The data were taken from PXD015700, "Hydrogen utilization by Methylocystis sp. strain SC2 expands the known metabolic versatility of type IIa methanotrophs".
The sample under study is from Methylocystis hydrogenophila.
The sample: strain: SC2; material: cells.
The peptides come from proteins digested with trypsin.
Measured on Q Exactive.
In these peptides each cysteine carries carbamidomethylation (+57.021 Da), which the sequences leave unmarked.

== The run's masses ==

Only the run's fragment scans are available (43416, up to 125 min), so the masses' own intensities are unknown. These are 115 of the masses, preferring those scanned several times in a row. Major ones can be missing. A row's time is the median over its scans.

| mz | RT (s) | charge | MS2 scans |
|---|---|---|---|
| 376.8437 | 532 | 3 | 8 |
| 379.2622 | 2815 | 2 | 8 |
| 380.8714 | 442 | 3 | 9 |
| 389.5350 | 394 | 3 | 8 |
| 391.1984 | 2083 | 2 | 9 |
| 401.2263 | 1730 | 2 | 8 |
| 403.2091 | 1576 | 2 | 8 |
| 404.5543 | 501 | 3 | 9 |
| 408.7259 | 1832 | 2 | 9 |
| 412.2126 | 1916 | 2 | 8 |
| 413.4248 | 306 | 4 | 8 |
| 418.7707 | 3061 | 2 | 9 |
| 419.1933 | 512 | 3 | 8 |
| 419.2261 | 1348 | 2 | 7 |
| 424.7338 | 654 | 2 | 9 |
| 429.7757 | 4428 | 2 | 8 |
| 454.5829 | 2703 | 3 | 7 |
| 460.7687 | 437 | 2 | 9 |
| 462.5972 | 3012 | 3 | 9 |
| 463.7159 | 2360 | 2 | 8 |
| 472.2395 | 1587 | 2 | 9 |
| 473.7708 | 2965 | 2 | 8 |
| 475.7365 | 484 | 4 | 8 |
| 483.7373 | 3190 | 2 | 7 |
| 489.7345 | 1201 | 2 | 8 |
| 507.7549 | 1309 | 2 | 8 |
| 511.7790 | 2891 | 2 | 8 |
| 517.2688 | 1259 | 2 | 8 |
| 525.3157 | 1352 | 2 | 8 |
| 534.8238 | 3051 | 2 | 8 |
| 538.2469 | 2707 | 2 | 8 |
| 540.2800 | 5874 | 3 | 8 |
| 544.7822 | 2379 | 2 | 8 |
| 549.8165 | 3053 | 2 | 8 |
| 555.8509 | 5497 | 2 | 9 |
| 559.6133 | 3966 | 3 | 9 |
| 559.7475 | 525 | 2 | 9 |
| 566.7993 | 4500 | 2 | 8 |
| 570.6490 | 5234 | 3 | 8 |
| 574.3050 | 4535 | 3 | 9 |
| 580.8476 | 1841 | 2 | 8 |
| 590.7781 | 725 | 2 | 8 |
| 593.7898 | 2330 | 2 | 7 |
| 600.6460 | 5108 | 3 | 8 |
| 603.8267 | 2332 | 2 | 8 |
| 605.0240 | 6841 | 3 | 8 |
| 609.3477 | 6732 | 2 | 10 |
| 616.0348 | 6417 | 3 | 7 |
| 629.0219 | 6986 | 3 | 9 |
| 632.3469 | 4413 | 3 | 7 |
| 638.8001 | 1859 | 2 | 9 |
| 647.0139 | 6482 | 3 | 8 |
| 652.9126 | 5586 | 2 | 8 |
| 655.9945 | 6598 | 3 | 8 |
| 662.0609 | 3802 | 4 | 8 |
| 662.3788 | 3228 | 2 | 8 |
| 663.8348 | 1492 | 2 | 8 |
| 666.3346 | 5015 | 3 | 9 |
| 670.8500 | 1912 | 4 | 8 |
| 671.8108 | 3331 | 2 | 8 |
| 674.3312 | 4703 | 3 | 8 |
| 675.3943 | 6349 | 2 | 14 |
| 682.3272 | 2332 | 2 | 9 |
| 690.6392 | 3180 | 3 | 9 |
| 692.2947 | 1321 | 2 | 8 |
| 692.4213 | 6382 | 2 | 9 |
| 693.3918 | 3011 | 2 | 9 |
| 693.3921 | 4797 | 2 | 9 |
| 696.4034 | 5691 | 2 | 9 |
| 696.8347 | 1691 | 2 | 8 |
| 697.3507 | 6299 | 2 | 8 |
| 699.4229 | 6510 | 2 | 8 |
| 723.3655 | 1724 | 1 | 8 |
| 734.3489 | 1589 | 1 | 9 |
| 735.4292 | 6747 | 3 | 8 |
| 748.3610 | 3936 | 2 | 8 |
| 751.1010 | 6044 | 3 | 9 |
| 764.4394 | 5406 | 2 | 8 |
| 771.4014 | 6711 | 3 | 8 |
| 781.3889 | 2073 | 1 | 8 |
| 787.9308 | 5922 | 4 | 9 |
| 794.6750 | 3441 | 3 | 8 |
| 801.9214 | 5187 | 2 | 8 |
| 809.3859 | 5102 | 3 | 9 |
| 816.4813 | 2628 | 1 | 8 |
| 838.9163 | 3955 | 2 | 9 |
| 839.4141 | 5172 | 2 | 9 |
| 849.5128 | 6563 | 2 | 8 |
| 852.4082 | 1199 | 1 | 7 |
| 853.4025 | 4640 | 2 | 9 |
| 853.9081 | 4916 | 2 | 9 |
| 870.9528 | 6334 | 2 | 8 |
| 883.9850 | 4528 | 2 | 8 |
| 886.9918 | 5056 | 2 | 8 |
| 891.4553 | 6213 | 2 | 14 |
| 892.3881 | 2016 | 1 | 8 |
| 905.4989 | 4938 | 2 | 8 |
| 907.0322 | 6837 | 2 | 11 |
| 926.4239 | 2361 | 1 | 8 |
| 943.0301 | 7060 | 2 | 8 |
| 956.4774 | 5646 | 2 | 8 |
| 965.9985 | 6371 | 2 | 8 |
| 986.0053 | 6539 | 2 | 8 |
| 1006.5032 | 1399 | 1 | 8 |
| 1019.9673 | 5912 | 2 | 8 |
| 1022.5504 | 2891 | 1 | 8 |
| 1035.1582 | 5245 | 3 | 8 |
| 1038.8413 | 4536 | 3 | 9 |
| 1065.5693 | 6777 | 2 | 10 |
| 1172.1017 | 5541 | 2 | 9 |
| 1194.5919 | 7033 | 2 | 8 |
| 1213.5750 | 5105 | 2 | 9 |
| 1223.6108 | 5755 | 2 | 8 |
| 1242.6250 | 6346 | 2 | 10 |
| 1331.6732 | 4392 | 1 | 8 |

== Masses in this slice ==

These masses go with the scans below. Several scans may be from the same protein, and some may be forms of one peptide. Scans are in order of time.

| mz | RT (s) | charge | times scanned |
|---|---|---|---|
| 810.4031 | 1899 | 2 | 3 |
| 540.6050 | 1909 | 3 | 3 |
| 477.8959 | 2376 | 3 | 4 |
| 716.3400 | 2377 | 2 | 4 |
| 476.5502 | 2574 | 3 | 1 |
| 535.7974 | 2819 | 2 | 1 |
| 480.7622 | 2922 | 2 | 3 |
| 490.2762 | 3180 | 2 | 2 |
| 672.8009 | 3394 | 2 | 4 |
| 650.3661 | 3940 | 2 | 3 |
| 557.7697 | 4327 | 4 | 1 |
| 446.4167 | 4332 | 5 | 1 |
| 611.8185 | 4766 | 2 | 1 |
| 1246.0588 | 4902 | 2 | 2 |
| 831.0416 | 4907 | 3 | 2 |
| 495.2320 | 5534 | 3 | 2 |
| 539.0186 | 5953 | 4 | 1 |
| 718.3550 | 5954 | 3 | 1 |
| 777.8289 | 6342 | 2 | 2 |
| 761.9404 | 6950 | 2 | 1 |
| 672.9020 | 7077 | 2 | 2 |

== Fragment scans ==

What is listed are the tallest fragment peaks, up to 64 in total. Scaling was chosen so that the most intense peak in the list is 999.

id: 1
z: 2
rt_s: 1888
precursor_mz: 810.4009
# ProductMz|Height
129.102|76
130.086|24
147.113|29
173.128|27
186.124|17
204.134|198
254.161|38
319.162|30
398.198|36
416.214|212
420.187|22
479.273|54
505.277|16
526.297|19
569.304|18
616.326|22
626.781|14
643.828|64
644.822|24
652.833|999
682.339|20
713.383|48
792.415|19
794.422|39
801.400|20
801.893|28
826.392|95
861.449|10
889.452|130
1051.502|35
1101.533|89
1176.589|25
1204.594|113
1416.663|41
Assigned peaks: y1-H2O = 129.10, y1-NH3 = 130.09, y1 = 147.11, a2 = 173.13, y2-H2O = 186.12, y2 = 204.13, int PR = 254.16, y3 = 319.16, y4 = 416.21, int PRPQ = 479.27, b5 = 569.30, y12-H2O++ = 643.83, y12++ = 652.83, b7 = 794.42, parent-H2O++ = 801.40, parent-NH3++ = 801.89, y8 = 826.39, y10 = 1051.50, b11 = 1204.59, b13 = 1416.66
Putative peptide: SLDPRPQPPSEPDGK [99%]
Protein: Cytochrome c (F7D13_09810, A0ABX6EHT8, Methylocystis rosea)

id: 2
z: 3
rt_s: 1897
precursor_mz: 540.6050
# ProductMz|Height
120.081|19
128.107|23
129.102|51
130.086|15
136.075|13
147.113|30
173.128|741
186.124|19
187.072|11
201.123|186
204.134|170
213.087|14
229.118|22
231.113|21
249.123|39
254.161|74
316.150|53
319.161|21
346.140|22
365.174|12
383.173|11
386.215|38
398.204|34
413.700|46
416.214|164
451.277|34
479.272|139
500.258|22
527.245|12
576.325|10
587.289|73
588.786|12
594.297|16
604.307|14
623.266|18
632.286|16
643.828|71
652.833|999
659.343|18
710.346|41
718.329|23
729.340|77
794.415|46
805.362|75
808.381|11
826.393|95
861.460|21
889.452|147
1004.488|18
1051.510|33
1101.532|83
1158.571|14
The same neutral mass as scan 1, at another charge and at about the same time. Recurring here: scan 1's b7, y1, y2, y3, y4, y8, y10 and y12++.
Assigned peaks: y1-H2O = 129.10, y1-NH3 = 130.09, y1 = 147.11, a2 = 173.13, y2-H2O = 186.12, b2 = 201.12, y2 = 204.13, int DP = 213.09, int LD = 229.12, int PR = 254.16, b3 = 316.15, y3 = 319.16, y7++ = 365.17, y4-H2O = 398.20, y8++ = 413.70, y4 = 416.21, int PRPQ = 479.27, y5-H2O = 527.25, int PRPQP = 576.33, y11++ = 604.31, int PPSEPD = 623.27, y6 = 632.29, y12-H2O++ = 643.83, y12++ = 652.83, y13++ = 710.35, y7 = 729.34, b7 = 794.42, y8-H2O = 808.38, y8 = 826.39, y10 = 1051.51
Putative peptide: SLDPRPQPPSEPDGK [99%]
Protein: Cytochrome c (F7D13_09810, A0ABX6EHT8, Methylocystis rosea)

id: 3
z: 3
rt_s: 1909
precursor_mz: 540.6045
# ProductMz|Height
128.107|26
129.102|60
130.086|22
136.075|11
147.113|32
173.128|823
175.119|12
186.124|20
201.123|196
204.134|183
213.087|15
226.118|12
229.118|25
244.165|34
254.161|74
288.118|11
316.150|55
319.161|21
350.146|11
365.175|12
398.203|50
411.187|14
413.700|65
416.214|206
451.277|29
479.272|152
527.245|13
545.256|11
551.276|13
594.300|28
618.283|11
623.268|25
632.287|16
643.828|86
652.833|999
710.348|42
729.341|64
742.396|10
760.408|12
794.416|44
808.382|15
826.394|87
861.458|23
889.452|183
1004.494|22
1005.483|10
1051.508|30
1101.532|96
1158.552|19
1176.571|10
The same precursor as scan 2 and at about the same time. The peaks in common include that scan's y6, y7, y7++, y8, y8++, y10, y12++ and y13++.
Assigned peaks: y1-H2O = 129.10, y1-NH3 = 130.09, y1 = 147.11, a2 = 173.13, y2-H2O = 186.12, b2 = 201.12, y2 = 204.13, int DP = 213.09, int PQ = 226.12, int LD = 229.12, int PR = 254.16, b3 = 316.15, y3 = 319.16, y7++ = 365.18, y4-H2O = 398.20, int PPSE = 411.19, y8++ = 413.70, y4 = 416.21, int PRPQ = 479.27, y5-H2O = 527.25, y5 = 545.26, int PPSEPD = 623.27, y6 = 632.29, y12-H2O++ = 643.83, y12++ = 652.83, y13++ = 710.35, y7 = 729.34, b7 = 794.42, y8-H2O = 808.38, y8 = 826.39, y10 = 1051.51
Putative peptide: SLDPRPQPPSEPDGK [99%]
Protein: Cytochrome c (F7D13_09810, A0ABX6EHT8, Methylocystis rosea)

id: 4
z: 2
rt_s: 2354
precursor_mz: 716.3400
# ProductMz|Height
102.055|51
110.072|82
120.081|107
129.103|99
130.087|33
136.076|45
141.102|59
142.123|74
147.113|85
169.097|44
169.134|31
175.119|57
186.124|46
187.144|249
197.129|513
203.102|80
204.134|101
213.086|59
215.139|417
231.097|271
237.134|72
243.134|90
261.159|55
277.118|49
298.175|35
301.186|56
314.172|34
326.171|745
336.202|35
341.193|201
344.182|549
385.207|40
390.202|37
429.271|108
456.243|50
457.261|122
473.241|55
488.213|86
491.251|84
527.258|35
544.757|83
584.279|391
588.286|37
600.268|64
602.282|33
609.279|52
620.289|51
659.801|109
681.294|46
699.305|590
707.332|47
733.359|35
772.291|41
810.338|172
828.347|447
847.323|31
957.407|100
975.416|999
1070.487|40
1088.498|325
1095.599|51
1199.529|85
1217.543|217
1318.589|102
Assigned peaks: imm(E) = 102.06, imm(H) = 110.07, imm(F) = 120.08, y1-H2O = 129.10, y1-NH3 = 130.09, y1 = 147.11, y2-H2O = 186.12, a2 = 187.14, b2-H2O = 197.13, int TE-CO = 203.10, y2 = 204.13, int TE-H2O = 213.09, b2 = 215.14, int TE = 231.10, int EI = 243.13, int IF = 261.16, int FE = 277.12, b3-H2O = 326.17, y3 = 341.19, b3 = 344.18, int EIF = 390.20, a4 = 429.27, b4 = 457.26, y9++ = 488.21, int TEIF = 491.25, y5 = 527.26, y10++ = 544.76, y6 = 584.28, y11-H2O++ = 600.27, y11++ = 609.28, y12++ = 659.80, y7-H2O = 681.29, y7 = 699.31, parent-H2O++ = 707.33, y8-H2O = 810.34, y8 = 828.35, y9-H2O = 957.41, y9 = 975.42, y10-H2O = 1070.49, y10 = 1088.50, y11-H2O = 1199.53, y11 = 1217.54, y12 = 1318.59
Putative peptide: ITEIFEDGGEHGK [99%]
Protein: 3-hydroxydecanoyl-[acyl-carrier-protein] dehydratase (fabA, A0ABX6EIX5, Methylocystis rosea)

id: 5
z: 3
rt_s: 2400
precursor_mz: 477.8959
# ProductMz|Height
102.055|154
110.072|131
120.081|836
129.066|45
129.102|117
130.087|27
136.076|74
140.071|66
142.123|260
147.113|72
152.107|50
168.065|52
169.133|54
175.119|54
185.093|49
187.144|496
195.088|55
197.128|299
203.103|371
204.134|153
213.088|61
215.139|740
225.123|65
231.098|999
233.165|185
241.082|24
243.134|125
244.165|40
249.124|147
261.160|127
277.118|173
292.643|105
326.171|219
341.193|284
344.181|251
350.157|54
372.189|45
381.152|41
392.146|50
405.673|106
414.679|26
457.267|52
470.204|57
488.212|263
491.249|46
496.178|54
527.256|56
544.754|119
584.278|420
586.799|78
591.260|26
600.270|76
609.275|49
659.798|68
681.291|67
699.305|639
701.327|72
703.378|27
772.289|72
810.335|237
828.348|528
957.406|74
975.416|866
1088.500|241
The same neutral mass as scan 4, at another charge. Recurring here: scan 4's y7, y8, y9, y9++, y10, y10++, y11++ and y12++.
Assigned peaks: imm(E) = 102.06, imm(H) = 110.07, imm(F) = 120.08, y1-H2O = 129.10, y1-NH3 = 130.09, y1 = 147.11, a2 = 187.14, int HG = 195.09, b2-H2O = 197.13, int TE-CO = 203.10, y2 = 204.13, int TE-H2O = 213.09, b2 = 215.14, int EI-H2O = 225.12, int TE = 231.10, int IF-CO = 233.17, int EI = 243.13, int FE-CO = 249.12, int IF = 261.16, int FE = 277.12, y6++ = 292.64, b3-H2O = 326.17, y3 = 341.19, b3 = 344.18, y7++ = 350.16, int GGEH = 381.15, int FED = 392.15, y8-H2O++ = 405.67, y8++ = 414.68, b4 = 457.27, y9++ = 488.21, int TEIF = 491.25, y5 = 527.26, y10++ = 544.75, y6 = 584.28, y11-H2O++ = 600.27, y11++ = 609.28, y12++ = 659.80, y7-H2O = 681.29, y7 = 699.31, y8-H2O = 810.34, y8 = 828.35, y9-H2O = 957.41, y9 = 975.42, y10 = 1088.50
Putative peptide: ITEIFEDGGEHGK [99%]
Protein: 3-hydroxydecanoyl-[acyl-carrier-protein] dehydratase (fabA, A0ABX6EIX5, Methylocystis rosea)

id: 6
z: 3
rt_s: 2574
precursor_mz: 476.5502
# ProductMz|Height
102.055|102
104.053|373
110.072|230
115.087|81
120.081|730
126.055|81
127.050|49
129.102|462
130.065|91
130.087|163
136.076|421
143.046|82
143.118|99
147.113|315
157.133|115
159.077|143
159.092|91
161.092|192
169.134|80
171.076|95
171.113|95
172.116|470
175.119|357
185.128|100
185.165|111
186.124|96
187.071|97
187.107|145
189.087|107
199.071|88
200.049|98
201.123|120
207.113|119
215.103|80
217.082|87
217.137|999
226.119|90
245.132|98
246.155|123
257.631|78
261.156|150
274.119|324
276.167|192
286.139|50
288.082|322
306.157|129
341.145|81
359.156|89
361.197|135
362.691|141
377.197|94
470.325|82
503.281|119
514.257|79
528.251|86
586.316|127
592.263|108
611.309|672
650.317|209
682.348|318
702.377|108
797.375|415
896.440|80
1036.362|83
Assigned peaks: imm(M) = 104.05, imm(H) = 110.07, y1 = 175.12, a2 = 217.14, b2 = 245.13, y2 = 246.16, y4++ = 257.63, int IGD = 286.14, int GDD = 288.08, y5++ = 306.16, y3 = 377.20, y4 = 514.26, y11++ = 592.26, y5 = 611.31, y6 = 682.35, y7 = 797.38, y8 = 896.44
Putative peptide: MIGDDVDAPHMAR [99%]
Protein: Squalene--hopene cyclase (shc, A0ABX6EI68, Methylocystis rosea)

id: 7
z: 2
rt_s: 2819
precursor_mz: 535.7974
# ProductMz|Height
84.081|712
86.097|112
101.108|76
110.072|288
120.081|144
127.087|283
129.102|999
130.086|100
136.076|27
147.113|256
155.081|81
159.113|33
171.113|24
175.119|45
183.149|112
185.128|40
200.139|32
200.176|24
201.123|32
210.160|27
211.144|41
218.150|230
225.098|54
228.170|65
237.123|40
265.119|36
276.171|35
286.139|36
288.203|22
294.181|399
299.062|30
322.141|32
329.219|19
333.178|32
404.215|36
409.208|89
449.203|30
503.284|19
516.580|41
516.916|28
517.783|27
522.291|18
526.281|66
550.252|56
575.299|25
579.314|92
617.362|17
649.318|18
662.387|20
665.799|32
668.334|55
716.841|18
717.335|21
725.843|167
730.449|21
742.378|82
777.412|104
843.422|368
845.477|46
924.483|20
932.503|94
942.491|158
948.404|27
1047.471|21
Assigned peaks: imm(K-NH3) = 84.08, imm(L/I) = 86.10, a1 = 101.11, imm(F) = 120.08, y1-H2O = 129.10, y1-NH3 = 130.09, imm(Y) = 136.08, y1 = 147.11, a2 = 200.18, b2-H2O = 210.16, b2-NH3 = 211.14, b2 = 228.17, y2-H2O = 276.17, int GID = 286.14, y2 = 294.18, int TYG = 322.14, b3 = 329.22, y3 = 409.21, int YGID = 449.20, y4 = 522.29, y5 = 579.31, b6 = 662.39, y6 = 742.38, b7 = 777.41, y7 = 843.42, b8 = 924.48, y8 = 942.49
Putative peptide: KVTYGIDFK [99%]
Protein: 3-hydroxydecanoyl-[acyl-carrier-protein] dehydratase (fabA, A0ABX6EIX5, Methylocystis rosea)

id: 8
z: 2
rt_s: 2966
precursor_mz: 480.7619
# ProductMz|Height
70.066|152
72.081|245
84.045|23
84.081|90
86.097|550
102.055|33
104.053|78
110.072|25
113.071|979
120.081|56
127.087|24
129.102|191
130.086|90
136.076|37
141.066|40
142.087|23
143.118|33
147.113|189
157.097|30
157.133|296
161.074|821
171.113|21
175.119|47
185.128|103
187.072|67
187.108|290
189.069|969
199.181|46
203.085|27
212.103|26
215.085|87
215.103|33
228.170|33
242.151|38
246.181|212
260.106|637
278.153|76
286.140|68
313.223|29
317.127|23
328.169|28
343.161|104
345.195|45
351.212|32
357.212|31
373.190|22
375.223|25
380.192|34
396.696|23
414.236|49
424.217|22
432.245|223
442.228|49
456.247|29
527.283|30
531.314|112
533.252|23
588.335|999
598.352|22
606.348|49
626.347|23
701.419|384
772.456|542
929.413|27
Assigned peaks: imm(V) = 72.08, imm(E-H2O) = 84.05, imm(K-NH3) = 84.08, imm(L/I) = 86.10, imm(E) = 102.06, imm(M) = 104.05, y1-H2O = 129.10, y1-NH3 = 130.09, int LG-CO = 143.12, y1 = 147.11, int GV = 157.10, int AL-CO = 157.13, a2 = 161.07, int LG = 171.11, int AL = 185.13, int GE = 187.07, b2 = 189.07, int MA = 203.09, y2-H2O = 228.17, int ALG = 242.15, y2 = 246.18, b3 = 260.11, int VGE = 286.14, int GVGE = 343.16, a4 = 345.20, y7++ = 351.21, y3-H2O = 357.21, b4 = 373.19, y3 = 375.22, y4-H2O = 414.24, y4 = 432.25, y5 = 531.31, y6 = 588.34, y7 = 701.42, y8 = 772.46
Putative peptide: GMALGVGEVK [99%]
Protein: 3-hydroxydecanoyl-[acyl-carrier-protein] dehydratase (fabA, A0ABX6EIX5, Methylocystis rosea)

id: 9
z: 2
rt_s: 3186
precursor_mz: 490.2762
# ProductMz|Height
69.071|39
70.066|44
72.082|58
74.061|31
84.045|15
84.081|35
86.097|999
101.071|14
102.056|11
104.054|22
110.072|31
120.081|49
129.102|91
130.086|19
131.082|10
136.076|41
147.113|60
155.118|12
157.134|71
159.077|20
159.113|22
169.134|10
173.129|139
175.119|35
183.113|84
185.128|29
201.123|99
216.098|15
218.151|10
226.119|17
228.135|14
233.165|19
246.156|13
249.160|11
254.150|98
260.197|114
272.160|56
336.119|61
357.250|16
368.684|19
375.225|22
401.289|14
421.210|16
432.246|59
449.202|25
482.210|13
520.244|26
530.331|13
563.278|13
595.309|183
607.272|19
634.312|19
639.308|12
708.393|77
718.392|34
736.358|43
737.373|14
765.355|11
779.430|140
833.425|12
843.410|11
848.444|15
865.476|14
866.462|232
Assigned peaks: imm(E-H2O) = 84.05, imm(K-NH3) = 84.08, imm(L/I) = 86.10, imm(E) = 102.06, y1-H2O = 129.10, y1-NH3 = 130.09, imm(Y) = 136.08, y1 = 147.11, a2 = 249.16, y2 = 260.20, y3 = 375.23, y7-H2O = 848.44, y7 = 866.46
Putative peptide: IYEAKDLK [45%]
Protein: 3-hydroxydecanoyl-[acyl-carrier-protein] dehydratase (fabA, A0ABX6EIX5, Methylocystis rosea), if the peptide is right

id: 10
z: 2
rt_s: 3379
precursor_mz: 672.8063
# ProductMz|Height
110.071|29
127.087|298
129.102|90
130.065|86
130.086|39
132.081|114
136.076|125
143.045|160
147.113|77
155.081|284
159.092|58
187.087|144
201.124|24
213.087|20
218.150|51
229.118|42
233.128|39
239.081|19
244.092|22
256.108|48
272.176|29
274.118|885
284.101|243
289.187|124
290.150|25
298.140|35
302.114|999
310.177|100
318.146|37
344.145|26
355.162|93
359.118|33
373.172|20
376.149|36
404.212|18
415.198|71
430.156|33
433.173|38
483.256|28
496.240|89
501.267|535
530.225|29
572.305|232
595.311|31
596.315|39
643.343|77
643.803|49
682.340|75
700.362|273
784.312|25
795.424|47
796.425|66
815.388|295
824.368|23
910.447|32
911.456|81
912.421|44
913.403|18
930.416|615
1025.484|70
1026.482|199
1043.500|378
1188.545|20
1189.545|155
Assigned peaks: y1-H2O = 129.10, y1-NH3 = 130.09, y1 = 147.11, imm(W) = 159.09, y2-NH3 = 201.12, int PD = 213.09, y2 = 218.15, int LD = 229.12, int DGA = 244.09, a2 = 274.12, b2-H2O = 284.10, y3 = 289.19, b2 = 302.11, int LDD = 344.15, int AAPD = 355.16, int DDGA = 359.12, y4 = 404.21, b3 = 415.20, y5-H2O = 483.26, y5 = 501.27, b4 = 530.23, y6 = 572.31, y7 = 643.34, y8 = 700.36, y9 = 815.39, y10 = 930.42, y11-H2O = 1025.48, y11-NH3 = 1026.48, y11 = 1043.50
Putative peptide: DWLDDGAAPDAAK [99%]
Protein: Cellulose-binding protein (EHO51_10005, A0A3G8M8A8, Methylocystis rosea)
Probable second peptide in the scan: GPYDDLSVGEYK [z=2] - b2 = 155.08, y2 = 310.18, b3 = 318.15, b4 = 433.17, y4 = 496.24, y5 = 595.31, y6 = 682.34, y7 = 795.42, y8 = 910.45, y10 = 1188.55

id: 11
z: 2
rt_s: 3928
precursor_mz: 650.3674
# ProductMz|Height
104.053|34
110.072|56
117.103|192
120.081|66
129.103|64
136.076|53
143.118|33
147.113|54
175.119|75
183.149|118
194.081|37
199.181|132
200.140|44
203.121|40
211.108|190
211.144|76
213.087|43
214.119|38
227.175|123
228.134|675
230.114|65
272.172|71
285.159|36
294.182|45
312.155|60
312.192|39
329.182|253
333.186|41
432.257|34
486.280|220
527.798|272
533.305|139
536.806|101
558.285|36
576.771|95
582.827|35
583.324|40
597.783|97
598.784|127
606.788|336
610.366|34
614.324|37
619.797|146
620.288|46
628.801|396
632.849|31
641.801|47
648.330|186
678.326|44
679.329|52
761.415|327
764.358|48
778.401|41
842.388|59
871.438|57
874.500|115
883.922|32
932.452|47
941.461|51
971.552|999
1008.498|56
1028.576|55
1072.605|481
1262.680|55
Assigned peaks: y1 = 175.12, int PI-CO = 183.15, int IL-CO = 199.18, a2 = 200.14, b2-NH3 = 211.11, int PI = 211.14, int IL = 227.18, b2 = 228.13, int QT = 230.11, int TPI-H2O = 294.18, b3-NH3 = 312.16, int TPI = 312.19, b3 = 329.18, y3 = 333.19, y4 = 432.26, y9++ = 486.28, y10-H2O++ = 527.80, y5 = 533.31, y10++ = 536.81, y6 = 648.33, y7 = 761.42, y8 = 874.50, y9 = 971.55, y10 = 1072.61
Putative peptide: VQTPILDTVTGR [99%]
Protein: LPS-assembly lipoprotein (EHO51_02545, A0A3G8M1Z0, Methylocystis rosea)

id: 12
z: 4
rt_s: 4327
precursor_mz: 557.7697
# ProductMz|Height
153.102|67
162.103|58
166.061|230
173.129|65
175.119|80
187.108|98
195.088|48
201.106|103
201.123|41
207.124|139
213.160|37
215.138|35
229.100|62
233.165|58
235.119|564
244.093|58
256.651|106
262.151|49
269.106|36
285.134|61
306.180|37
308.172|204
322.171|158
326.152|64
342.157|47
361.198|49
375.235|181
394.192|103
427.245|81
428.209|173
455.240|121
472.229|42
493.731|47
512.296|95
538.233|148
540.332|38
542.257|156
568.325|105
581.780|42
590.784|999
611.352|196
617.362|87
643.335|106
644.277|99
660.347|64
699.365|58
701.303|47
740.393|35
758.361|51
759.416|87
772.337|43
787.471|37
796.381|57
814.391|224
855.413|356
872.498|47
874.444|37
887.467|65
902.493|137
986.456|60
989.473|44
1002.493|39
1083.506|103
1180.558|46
Assigned peaks: b2-H2O = 153.10, int LS-CO = 173.13, y1 = 175.12, int GH = 195.09, int PM-CO = 201.11, int LS = 201.12, int PH-CO = 207.12, int PM = 229.10, int PH = 235.12, y4++ = 256.65, y2 = 262.15, int MH = 269.11, int HF = 285.13, b3 = 308.17, y5++ = 322.17, int PPM = 326.15, int GHF = 342.16, y3 = 375.24, y10+++ = 394.19, a4 = 427.25, y7++ = 428.21, b4 = 455.24, y12+++ = 472.23, y8++ = 493.73, y4 = 512.30, int PPMPD = 538.23, a5 = 540.33, y9++ = 542.26, b5 = 568.33, y10-H2O++ = 581.78, y10++ = 590.78, y5 = 643.34, b6 = 699.37, y6 = 758.36, b7-H2O = 796.38, b7 = 814.39, y7 = 855.41, y8 = 986.46, y9 = 1083.51, y10 = 1180.56
Putative peptide: LGHFLMDPHPPMPDMHLSR [99%]
Protein: Cytochrome c (F7D13_09810, A0ABX6EHT8, Methylocystis rosea)
Probable second peptide in the scan: LDFEPELPR [z=2] - y5 = 611.35, y6 = 740.39, y7 = 887.47, y8 = 1002.49

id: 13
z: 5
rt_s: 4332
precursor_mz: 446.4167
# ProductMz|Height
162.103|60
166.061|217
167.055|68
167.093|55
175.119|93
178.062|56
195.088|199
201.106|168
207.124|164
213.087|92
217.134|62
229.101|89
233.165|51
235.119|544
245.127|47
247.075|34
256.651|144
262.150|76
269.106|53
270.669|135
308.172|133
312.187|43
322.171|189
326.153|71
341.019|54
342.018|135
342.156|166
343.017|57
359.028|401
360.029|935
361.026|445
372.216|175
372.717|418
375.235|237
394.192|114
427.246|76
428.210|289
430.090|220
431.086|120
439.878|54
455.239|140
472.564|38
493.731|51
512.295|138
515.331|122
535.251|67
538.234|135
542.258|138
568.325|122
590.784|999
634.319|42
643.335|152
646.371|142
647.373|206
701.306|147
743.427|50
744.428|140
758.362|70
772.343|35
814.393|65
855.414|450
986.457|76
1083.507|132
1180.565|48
The same neutral mass as scan 12, in a different charge state and at about the same time. Shared peaks include scan 12's y7++, y8, y8++, y9, y9++, y10, y10++ and y10+++.
Assigned peaks: y1 = 175.12, y2-NH3 = 245.13, y4++ = 256.65, y2 = 262.15, b3 = 308.17, y5++ = 322.17, int PPM = 326.15, int GHF = 342.16, y3 = 375.24, y10+++ = 394.19, a4 = 427.25, y7++ = 428.21, y11+++ = 439.88, b4 = 455.24, y8++ = 493.73, y4 = 512.30, int PPMPD = 538.23, y9++ = 542.26, b5 = 568.33, y10++ = 590.78, y5 = 643.34, y6 = 758.36, b7 = 814.39, y7 = 855.41, y8 = 986.46, y9 = 1083.51, y10 = 1180.57
Putative peptide: LGHFLMDPHPPMPDMHLSR [99%]
Protein: Cytochrome c (F7D13_09810, A0ABX6EHT8, Methylocystis rosea)

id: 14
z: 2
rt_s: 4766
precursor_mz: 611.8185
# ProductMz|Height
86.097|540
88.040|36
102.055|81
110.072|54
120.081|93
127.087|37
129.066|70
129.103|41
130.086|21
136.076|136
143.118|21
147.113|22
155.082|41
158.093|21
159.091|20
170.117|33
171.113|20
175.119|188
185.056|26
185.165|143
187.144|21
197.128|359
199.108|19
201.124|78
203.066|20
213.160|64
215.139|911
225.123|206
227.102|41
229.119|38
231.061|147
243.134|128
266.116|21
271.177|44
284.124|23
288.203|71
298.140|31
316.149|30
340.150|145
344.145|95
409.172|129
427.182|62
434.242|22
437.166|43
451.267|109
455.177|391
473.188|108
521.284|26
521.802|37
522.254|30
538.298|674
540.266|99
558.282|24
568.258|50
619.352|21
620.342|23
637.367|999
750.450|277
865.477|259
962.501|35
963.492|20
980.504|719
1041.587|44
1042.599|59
Assigned peaks: imm(L/I) = 86.10, imm(D) = 88.04, a1 = 102.06, imm(Y) = 136.08, y1-NH3 = 158.09, y1 = 175.12, int IV-CO = 185.17, int ID-CO = 201.12, int DD-CO = 203.07, int IV = 213.16, a2 = 215.14, b2-H2O = 225.12, int ID = 229.12, int DD = 231.06, b2 = 243.13, y2-NH3 = 271.18, y2 = 288.20, b3-H2O = 340.15, int IDD = 344.15, y3-NH3 = 434.24, y3 = 451.27, b4-H2O = 455.18, b4 = 473.19, y4 = 538.30, b5-H2O = 568.26, y5-H2O = 619.35, y5-NH3 = 620.34, y5 = 637.37, y6 = 750.45, y7 = 865.48, y8-H2O = 962.50, y8 = 980.50
Putative peptide: EIDDIVSYIR [99%]
Protein: Cytochrome c (F7D13_09810, A0ABX6EHT8, Methylocystis rosea)

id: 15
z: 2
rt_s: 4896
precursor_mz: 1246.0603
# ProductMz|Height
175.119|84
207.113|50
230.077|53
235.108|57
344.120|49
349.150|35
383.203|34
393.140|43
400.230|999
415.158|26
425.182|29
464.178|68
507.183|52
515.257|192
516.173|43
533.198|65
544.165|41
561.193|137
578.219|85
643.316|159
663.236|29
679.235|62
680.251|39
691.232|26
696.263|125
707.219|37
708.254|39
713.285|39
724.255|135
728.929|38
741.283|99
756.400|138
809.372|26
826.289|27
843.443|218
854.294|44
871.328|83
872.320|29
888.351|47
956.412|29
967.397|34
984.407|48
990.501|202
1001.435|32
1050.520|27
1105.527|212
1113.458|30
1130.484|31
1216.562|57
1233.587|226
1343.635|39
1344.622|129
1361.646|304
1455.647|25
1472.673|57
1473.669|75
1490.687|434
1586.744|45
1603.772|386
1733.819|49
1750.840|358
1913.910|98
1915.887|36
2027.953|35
Assigned peaks: y1 = 175.12, a2 = 207.11, int ND = 230.08, b2 = 235.11, int NDN = 344.12, b3 = 349.15, y3-NH3 = 383.20, int DNY = 393.14, y3 = 400.23, int ANDN = 415.16, int NYF = 425.18, b4 = 464.18, int NDNY = 507.18, y4 = 515.26, b5-NH3 = 561.19, b5 = 578.22, y5 = 643.32, a6 = 713.29, b6-NH3 = 724.26, b6 = 741.28, y6 = 756.40, b7-NH3 = 871.33, b7 = 888.35, b8-NH3 = 984.41, y8 = 990.50, b8 = 1001.44, y9 = 1105.53, b9-NH3 = 1113.46, b9 = 1130.48, y10-NH3 = 1216.56, y10 = 1233.59, y11-H2O = 1343.64, y11-NH3 = 1344.62, y11 = 1361.65, y12-H2O = 1472.67, y12-NH3 = 1473.67, y12 = 1490.69, y13-NH3 = 1586.74, y13 = 1603.77, y14-NH3 = 1733.82, y14 = 1750.84, y15 = 1913.91, y16 = 2027.95
Putative peptide: YANDNYFLEQQDFSLQDPQR [99%]
Protein: Cellulose-binding protein (EHO51_10005, A0A3G8M8A8, Methylocystis rosea)

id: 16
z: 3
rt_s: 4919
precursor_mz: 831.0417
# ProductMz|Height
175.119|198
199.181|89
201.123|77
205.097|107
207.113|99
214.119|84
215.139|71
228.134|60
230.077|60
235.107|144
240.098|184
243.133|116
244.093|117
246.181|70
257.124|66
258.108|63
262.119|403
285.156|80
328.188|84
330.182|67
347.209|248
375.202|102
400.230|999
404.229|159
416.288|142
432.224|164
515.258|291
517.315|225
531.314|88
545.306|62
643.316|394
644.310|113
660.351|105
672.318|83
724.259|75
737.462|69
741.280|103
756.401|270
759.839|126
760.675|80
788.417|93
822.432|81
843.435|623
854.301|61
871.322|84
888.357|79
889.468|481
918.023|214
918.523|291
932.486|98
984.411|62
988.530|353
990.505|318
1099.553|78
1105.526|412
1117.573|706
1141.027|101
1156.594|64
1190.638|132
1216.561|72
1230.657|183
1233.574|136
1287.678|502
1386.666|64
The same neutral mass as scan 15, at another charge and at about the same time. Shared peaks include that scan's y1, y3, y4, y5, y6, y8, y9 and y10.
Assigned peaks: y1 = 175.12, a2 = 207.11, b2 = 235.11, y3 = 400.23, y4 = 515.26, y5 = 643.32, y11-H2O++ = 672.32, b6-NH3 = 724.26, b6 = 741.28, y6 = 756.40, y7 = 843.44, b7-NH3 = 871.32, b7 = 888.36, b8-NH3 = 984.41, y8 = 990.51, y9 = 1105.53, y10-NH3 = 1216.56, y10 = 1233.57
Putative peptide: YANDNYFLEQQDFSLQDPQR [99%]
Protein: Cellulose-binding protein (EHO51_10005, A0A3G8M8A8, Methylocystis rosea)

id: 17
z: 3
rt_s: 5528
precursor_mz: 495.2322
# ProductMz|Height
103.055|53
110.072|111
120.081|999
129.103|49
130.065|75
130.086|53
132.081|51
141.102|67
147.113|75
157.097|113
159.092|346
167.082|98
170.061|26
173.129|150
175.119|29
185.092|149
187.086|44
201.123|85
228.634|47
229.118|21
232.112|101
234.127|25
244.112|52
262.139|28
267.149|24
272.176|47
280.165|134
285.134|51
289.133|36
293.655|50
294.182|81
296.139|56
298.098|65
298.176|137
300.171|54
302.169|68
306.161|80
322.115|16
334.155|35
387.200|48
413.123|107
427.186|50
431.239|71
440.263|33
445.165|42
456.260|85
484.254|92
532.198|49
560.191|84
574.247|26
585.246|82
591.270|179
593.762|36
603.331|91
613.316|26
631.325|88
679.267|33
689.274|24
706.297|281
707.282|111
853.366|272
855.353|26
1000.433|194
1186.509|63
Assigned peaks: imm(H) = 110.07, imm(F) = 120.08, y1-H2O = 129.10, y1-NH3 = 130.09, y1 = 147.11, a2 = 157.10, imm(W) = 159.09, b2-H2O = 167.08, int SL-CO = 173.13, b2 = 185.09, int SL = 201.12, int LW-CO = 272.18, b3-H2O = 280.17, int HF = 285.13, y2 = 294.18, y4++ = 296.14, int CH = 298.10, b3 = 298.18, int LW = 300.17, int WF-CO = 306.16, int WF = 334.16, int SLW = 387.20, int DCH = 413.12, y6++ = 427.19, y3 = 431.24, int CHF = 445.17, a4 = 456.26, b4 = 484.25, int FDCH = 560.19, y4-NH3 = 574.25, y8-NH3++ = 585.25, y4 = 591.27, y8++ = 593.76, a5 = 603.33, b5-H2O = 613.32, b5 = 631.33, y5-NH3 = 689.27, y5 = 706.30, y6 = 853.37, y7 = 1000.43, y8 = 1186.51
Putative peptide: PSLWFFDCHFK [99%]
Protein: 3-hydroxydecanoyl-[acyl-carrier-protein] dehydratase (fabA, A0ABX6EIX5, Methylocystis rosea)

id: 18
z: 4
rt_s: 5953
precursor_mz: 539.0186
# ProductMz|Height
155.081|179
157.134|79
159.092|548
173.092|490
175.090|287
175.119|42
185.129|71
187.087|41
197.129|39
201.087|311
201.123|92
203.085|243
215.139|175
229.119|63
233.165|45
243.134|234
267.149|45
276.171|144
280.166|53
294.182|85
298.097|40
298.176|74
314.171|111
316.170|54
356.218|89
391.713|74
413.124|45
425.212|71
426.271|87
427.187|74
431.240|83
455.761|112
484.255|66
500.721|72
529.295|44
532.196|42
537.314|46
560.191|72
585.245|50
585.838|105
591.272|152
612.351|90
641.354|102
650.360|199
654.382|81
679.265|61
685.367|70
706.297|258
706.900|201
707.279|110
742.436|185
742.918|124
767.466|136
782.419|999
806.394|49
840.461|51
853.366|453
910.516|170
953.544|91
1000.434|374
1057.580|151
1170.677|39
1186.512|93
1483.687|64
Compared with scan 17, the neutral mass is about 669.37 Da heavier. Recurring here: that scan's y2, y3, y4, y5, y6, y6++, y7 and y8.
Assigned peaks: imm(W) = 159.09, a2 = 173.09, b2 = 201.09, y2-H2O = 276.17, int PSL-H2O = 280.17, y2 = 294.18, int PSL = 298.18, b3 = 314.17, int DCH = 413.12, int IKPS = 426.27, y6++ = 427.19, y3 = 431.24, int PSLW = 484.26, y7++ = 500.72, int FDCH = 560.19, y8-NH3++ = 585.25, y4 = 591.27, y5 = 706.30, y12++ = 806.39, y6 = 853.37, y7 = 1000.43, y8 = 1186.51, y11 = 1483.69
Putative peptide: AELDIKPSLWFFDCHFK [99%]
Protein: 3-hydroxydecanoyl-[acyl-carrier-protein] dehydratase (fabA, A0ABX6EIX5, Methylocystis rosea)
Probable second peptide in the scan: MALELFKPFIYSR [z=3] - y1 = 175.12, b2 = 203.09, b3 = 316.17, y3 = 425.21, y5 = 685.37, y6 = 782.42, y7 = 910.52, y8 = 1057.58

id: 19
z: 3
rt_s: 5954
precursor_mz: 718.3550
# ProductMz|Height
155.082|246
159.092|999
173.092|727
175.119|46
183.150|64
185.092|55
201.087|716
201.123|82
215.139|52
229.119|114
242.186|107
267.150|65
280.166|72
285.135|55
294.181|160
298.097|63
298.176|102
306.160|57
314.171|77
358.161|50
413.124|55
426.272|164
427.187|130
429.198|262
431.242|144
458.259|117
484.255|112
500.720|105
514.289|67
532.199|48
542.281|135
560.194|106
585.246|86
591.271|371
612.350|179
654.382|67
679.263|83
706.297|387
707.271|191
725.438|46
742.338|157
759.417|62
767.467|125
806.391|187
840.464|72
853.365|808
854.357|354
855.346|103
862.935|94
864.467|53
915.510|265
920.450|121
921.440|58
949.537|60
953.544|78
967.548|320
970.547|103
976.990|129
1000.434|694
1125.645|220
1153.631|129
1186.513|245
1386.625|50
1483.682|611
The same neutral mass as scan 18, in a different charge state and at about the same time. Shared peaks include that scan's y5, y6, y6++, y7, y7++, y8, y11 and y12++.
Assigned peaks: imm(W) = 159.09, a2 = 173.09, int PS = 185.09, b2 = 201.09, int SL = 201.12, int LD = 229.12, int IK = 242.19, int PSL-H2O = 280.17, int HF = 285.14, y2 = 294.18, int CH = 298.10, int PSL = 298.18, b3 = 314.17, int ELD = 358.16, int DCH = 413.12, int IKPS = 426.27, y6++ = 427.19, b4 = 429.20, y3 = 431.24, int PSLW = 484.26, y7++ = 500.72, a5 = 514.29, b5 = 542.28, int FDCH = 560.19, y8-NH3++ = 585.25, y4 = 591.27, y5 = 706.30, y11++ = 742.34, y12++ = 806.39, y6 = 853.37, y13++ = 862.94, y14++ = 920.45, b15-H2O++ = 921.44, b9-H2O = 949.54, b9 = 967.55, y15++ = 976.99, y7 = 1000.43, b10 = 1153.63, y8 = 1186.51, y10 = 1386.63, y11 = 1483.68
Putative peptide: AELDIKPSLWFFDCHFK [99%]
Protein: 3-hydroxydecanoyl-[acyl-carrier-protein] dehydratase (fabA, A0ABX6EIX5, Methylocystis rosea)

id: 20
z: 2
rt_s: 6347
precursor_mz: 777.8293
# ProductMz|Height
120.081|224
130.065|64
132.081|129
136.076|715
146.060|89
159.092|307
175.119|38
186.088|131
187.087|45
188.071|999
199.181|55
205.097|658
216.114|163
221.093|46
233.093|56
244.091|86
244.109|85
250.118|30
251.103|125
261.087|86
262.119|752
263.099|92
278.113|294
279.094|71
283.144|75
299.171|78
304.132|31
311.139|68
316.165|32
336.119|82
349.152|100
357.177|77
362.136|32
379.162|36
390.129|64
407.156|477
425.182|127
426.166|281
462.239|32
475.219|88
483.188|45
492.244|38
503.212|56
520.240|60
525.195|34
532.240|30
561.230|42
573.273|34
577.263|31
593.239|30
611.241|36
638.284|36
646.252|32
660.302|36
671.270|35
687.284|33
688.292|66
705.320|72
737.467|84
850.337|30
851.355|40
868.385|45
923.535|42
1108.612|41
Assigned peaks: imm(F) = 120.08, imm(Y) = 136.08, imm(W) = 159.09, int GQ = 186.09, y1-H2O = 187.09, y1 = 205.10, int YG = 221.09, int NE = 244.09, y2-H2O = 244.11, a2 = 250.12, b2-NH3 = 261.09, y2 = 262.12, b2 = 278.11, int YF-CO = 283.14, int IGQ = 299.17, int YF = 311.14, int DYG = 336.12, int GQY = 349.15, int NEI = 357.18, a3 = 379.16, b3-NH3 = 390.13, b3 = 407.16, y3 = 425.18, int YFD = 426.17, int FDYG = 483.19, a4 = 492.24, b4-NH3 = 503.21, b4 = 520.24, b5 = 577.26, y5 = 687.28, b6-NH3 = 688.29, b6 = 705.32, y6 = 850.34, b7-NH3 = 851.36, b7 = 868.39
Putative peptide: YNEIGQYFDYGW [99%]
Protein: Cellulose-binding protein (EHO51_10005, A0A3G8M8A8, Methylocystis rosea)

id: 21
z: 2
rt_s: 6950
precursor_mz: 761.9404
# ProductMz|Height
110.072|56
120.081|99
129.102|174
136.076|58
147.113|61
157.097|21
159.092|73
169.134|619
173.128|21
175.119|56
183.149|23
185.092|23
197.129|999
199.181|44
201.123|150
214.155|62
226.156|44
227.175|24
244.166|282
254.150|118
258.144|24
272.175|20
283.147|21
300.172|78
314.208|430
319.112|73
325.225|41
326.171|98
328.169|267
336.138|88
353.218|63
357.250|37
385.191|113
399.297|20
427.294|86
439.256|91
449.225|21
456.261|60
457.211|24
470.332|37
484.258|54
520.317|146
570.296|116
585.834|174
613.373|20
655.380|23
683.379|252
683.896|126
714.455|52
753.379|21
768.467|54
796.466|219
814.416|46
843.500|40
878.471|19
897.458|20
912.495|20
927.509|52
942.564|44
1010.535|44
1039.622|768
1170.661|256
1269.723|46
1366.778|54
Assigned peaks: a2 = 129.10, y1 = 147.11, b2 = 157.10, a3 = 226.16, y2 = 244.17, b3 = 254.15, a4 = 325.23, int PVE = 326.17, int PVM = 328.17, b4 = 353.22, y3 = 357.25, int PVEI = 439.26, a5 = 456.26, int MPVE = 457.21, y4 = 470.33, b5 = 484.26, y9++ = 520.32, int PVEIM = 570.30, y10++ = 585.83, int PVEIML = 683.38, y12++ = 683.90, y6 = 714.46, y7 = 843.50, y8 = 942.56, y9 = 1039.62, y10 = 1170.66, y11 = 1269.72, y12 = 1366.78
Putative peptide: GVPVMPVEIMLLPK [99%]
Protein: Squalene--hopene cyclase (shc, A0ABX6EI68, Methylocystis rosea)

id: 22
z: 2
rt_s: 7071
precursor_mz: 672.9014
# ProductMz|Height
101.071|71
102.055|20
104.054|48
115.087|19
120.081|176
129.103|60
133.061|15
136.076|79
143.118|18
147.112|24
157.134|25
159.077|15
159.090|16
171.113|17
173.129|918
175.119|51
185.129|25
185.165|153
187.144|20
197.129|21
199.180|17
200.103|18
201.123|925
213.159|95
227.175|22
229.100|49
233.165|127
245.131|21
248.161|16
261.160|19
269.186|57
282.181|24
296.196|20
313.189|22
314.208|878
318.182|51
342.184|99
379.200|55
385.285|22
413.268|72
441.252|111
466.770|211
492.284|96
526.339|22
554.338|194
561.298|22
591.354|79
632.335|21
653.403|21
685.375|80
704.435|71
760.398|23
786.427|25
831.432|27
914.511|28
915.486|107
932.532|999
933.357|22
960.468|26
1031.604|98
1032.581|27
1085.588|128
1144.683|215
Assigned peaks: imm(M) = 104.05, y1-H2O = 129.10, y1 = 147.11, a2 = 173.13, int VL-CO = 185.17, int VP = 197.13, b2 = 201.12, int VL = 213.16, int PM = 229.10, int ML = 245.13, y2 = 248.16, b3-H2O = 296.20, b3 = 314.21, int PML = 342.18, y3 = 379.20, int LVPM = 441.25, y8++ = 466.77, y4 = 492.28, int PMLVL = 554.34, y5 = 591.35, int PMLVLM = 685.38, y6 = 704.44, y8-H2O = 914.51, y8 = 932.53, y9 = 1031.60, y10 = 1144.68
Putative peptide: TVLVPMLVLMTK [99%]
Protein: Squalene--hopene cyclase (shc, A0ABX6EI68, Methylocystis rosea)

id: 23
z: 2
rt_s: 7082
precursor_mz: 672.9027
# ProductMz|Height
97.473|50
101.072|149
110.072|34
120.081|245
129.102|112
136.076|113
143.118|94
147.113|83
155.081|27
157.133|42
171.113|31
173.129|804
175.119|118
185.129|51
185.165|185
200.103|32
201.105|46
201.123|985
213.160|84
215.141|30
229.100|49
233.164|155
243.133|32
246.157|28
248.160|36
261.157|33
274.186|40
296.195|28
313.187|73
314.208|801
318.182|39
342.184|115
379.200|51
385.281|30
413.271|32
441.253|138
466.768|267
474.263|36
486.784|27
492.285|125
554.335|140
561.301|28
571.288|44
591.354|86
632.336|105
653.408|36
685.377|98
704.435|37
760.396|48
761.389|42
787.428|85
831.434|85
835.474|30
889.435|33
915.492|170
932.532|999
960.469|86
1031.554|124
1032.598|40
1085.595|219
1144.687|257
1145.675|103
The same precursor as scan 22 and at about the same time. Recurring here: that scan's y2, y3, y4, y5, y6, y8, y8++ and y10.
Assigned peaks: y1-H2O = 129.10, y1 = 147.11, a2 = 173.13, int VL-CO = 185.17, int PM-CO = 201.11, b2 = 201.12, int VL = 213.16, int PM = 229.10, y2 = 248.16, b3-H2O = 296.20, b3 = 314.21, int PML = 342.18, y3 = 379.20, a4 = 385.28, b4 = 413.27, int LVPM = 441.25, y8++ = 466.77, y4 = 492.29, int PMLVL = 554.34, y5 = 591.35, int PMLVLM = 685.38, y6 = 704.44, y7 = 835.47, y8 = 932.53, y10 = 1144.69
Putative peptide: TVLVPMLVLMTK [99%]
Protein: Squalene--hopene cyclase (shc, A0ABX6EI68, Methylocystis rosea)
Probable second peptide in the scan: FIGLGADVVVEAR [z=2] - y1 = 175.12, y2 = 246.16, b3 = 318.18, y7 = 787.43, y9 = 915.49, y11 = 1085.60

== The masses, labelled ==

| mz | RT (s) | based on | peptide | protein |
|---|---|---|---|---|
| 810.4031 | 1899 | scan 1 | SLDPRPQPPSEPDGK | Cytochrome c (A0ABX6EHT8) |
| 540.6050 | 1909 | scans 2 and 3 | SLDPRPQPPSEPDGK | Cytochrome c (A0ABX6EHT8) |
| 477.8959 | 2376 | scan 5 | ITEIFEDGGEHGK | fabA |
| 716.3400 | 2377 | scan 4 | ITEIFEDGGEHGK | fabA |
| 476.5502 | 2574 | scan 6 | MIGDDVDAPHMAR | shc |
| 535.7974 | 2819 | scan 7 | KVTYGIDFK | fabA |
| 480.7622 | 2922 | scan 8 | GMALGVGEVK | fabA |
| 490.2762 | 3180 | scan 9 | IYEAKDLK (only a guess) | fabA, if the peptide is right |
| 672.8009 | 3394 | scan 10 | DWLDDGAAPDAAK | Cellulose-binding protein (A0A3G8M8A8) |
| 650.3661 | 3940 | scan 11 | VQTPILDTVTGR | LPS-assembly lipoprotein (A0A3G8M1Z0) |
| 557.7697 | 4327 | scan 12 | LGHFLMDPHPPMPDMHLSR | Cytochrome c (A0ABX6EHT8) |
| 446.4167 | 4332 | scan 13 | LGHFLMDPHPPMPDMHLSR | Cytochrome c (A0ABX6EHT8) |
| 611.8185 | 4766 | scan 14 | EIDDIVSYIR | Cytochrome c (A0ABX6EHT8) |
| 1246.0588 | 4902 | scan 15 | YANDNYFLEQQDFSLQDPQR | Cellulose-binding protein (A0A3G8M8A8) |
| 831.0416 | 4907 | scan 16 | YANDNYFLEQQDFSLQDPQR | Cellulose-binding protein (A0A3G8M8A8) |
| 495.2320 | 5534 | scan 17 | PSLWFFDCHFK | fabA |
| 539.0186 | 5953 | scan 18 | AELDIKPSLWFFDCHFK | fabA |
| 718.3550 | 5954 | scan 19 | AELDIKPSLWFFDCHFK | fabA |
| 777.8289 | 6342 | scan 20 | YNEIGQYFDYGW | Cellulose-binding protein (A0A3G8M8A8) |
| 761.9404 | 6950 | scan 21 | GVPVMPVEIMLLPK | shc |
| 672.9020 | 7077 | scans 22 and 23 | TVLVPMLVLMTK | shc |

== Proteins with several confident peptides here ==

- Scans 1, 2, 3, 12, 13 and 14: 3 peptides of Cytochrome c (F7D13_09810, A0ABX6EHT8, Methylocystis rosea). These scans cover residues 73-91 and 93-117 of its 125 residues.
- Scans 4, 5, 7, 8, 17, 18 and 19: 5 peptides of 3-hydroxydecanoyl-[acyl-carrier-protein] dehydratase (fabA, A0ABX6EIX5, Methylocystis rosea). These scans cover residues 40-52, 57-73, 104-113 and 124-132 of its 174 residues. Scan 9 may belong here too.
- Scans 6, 21, 22 and 23: 3 peptides of Squalene--hopene cyclase (shc, A0ABX6EI68, Methylocystis rosea). These scans cover residues 109-121, 153-166 and 181-192 of its 657 residues.
- Scans 10, 15, 16 and 20: 3 peptides of Cellulose-binding protein (EHO51_10005, A0A3G8M8A8, Methylocystis rosea). These scans cover residues 58-70 and 78-109 of its 109 residues.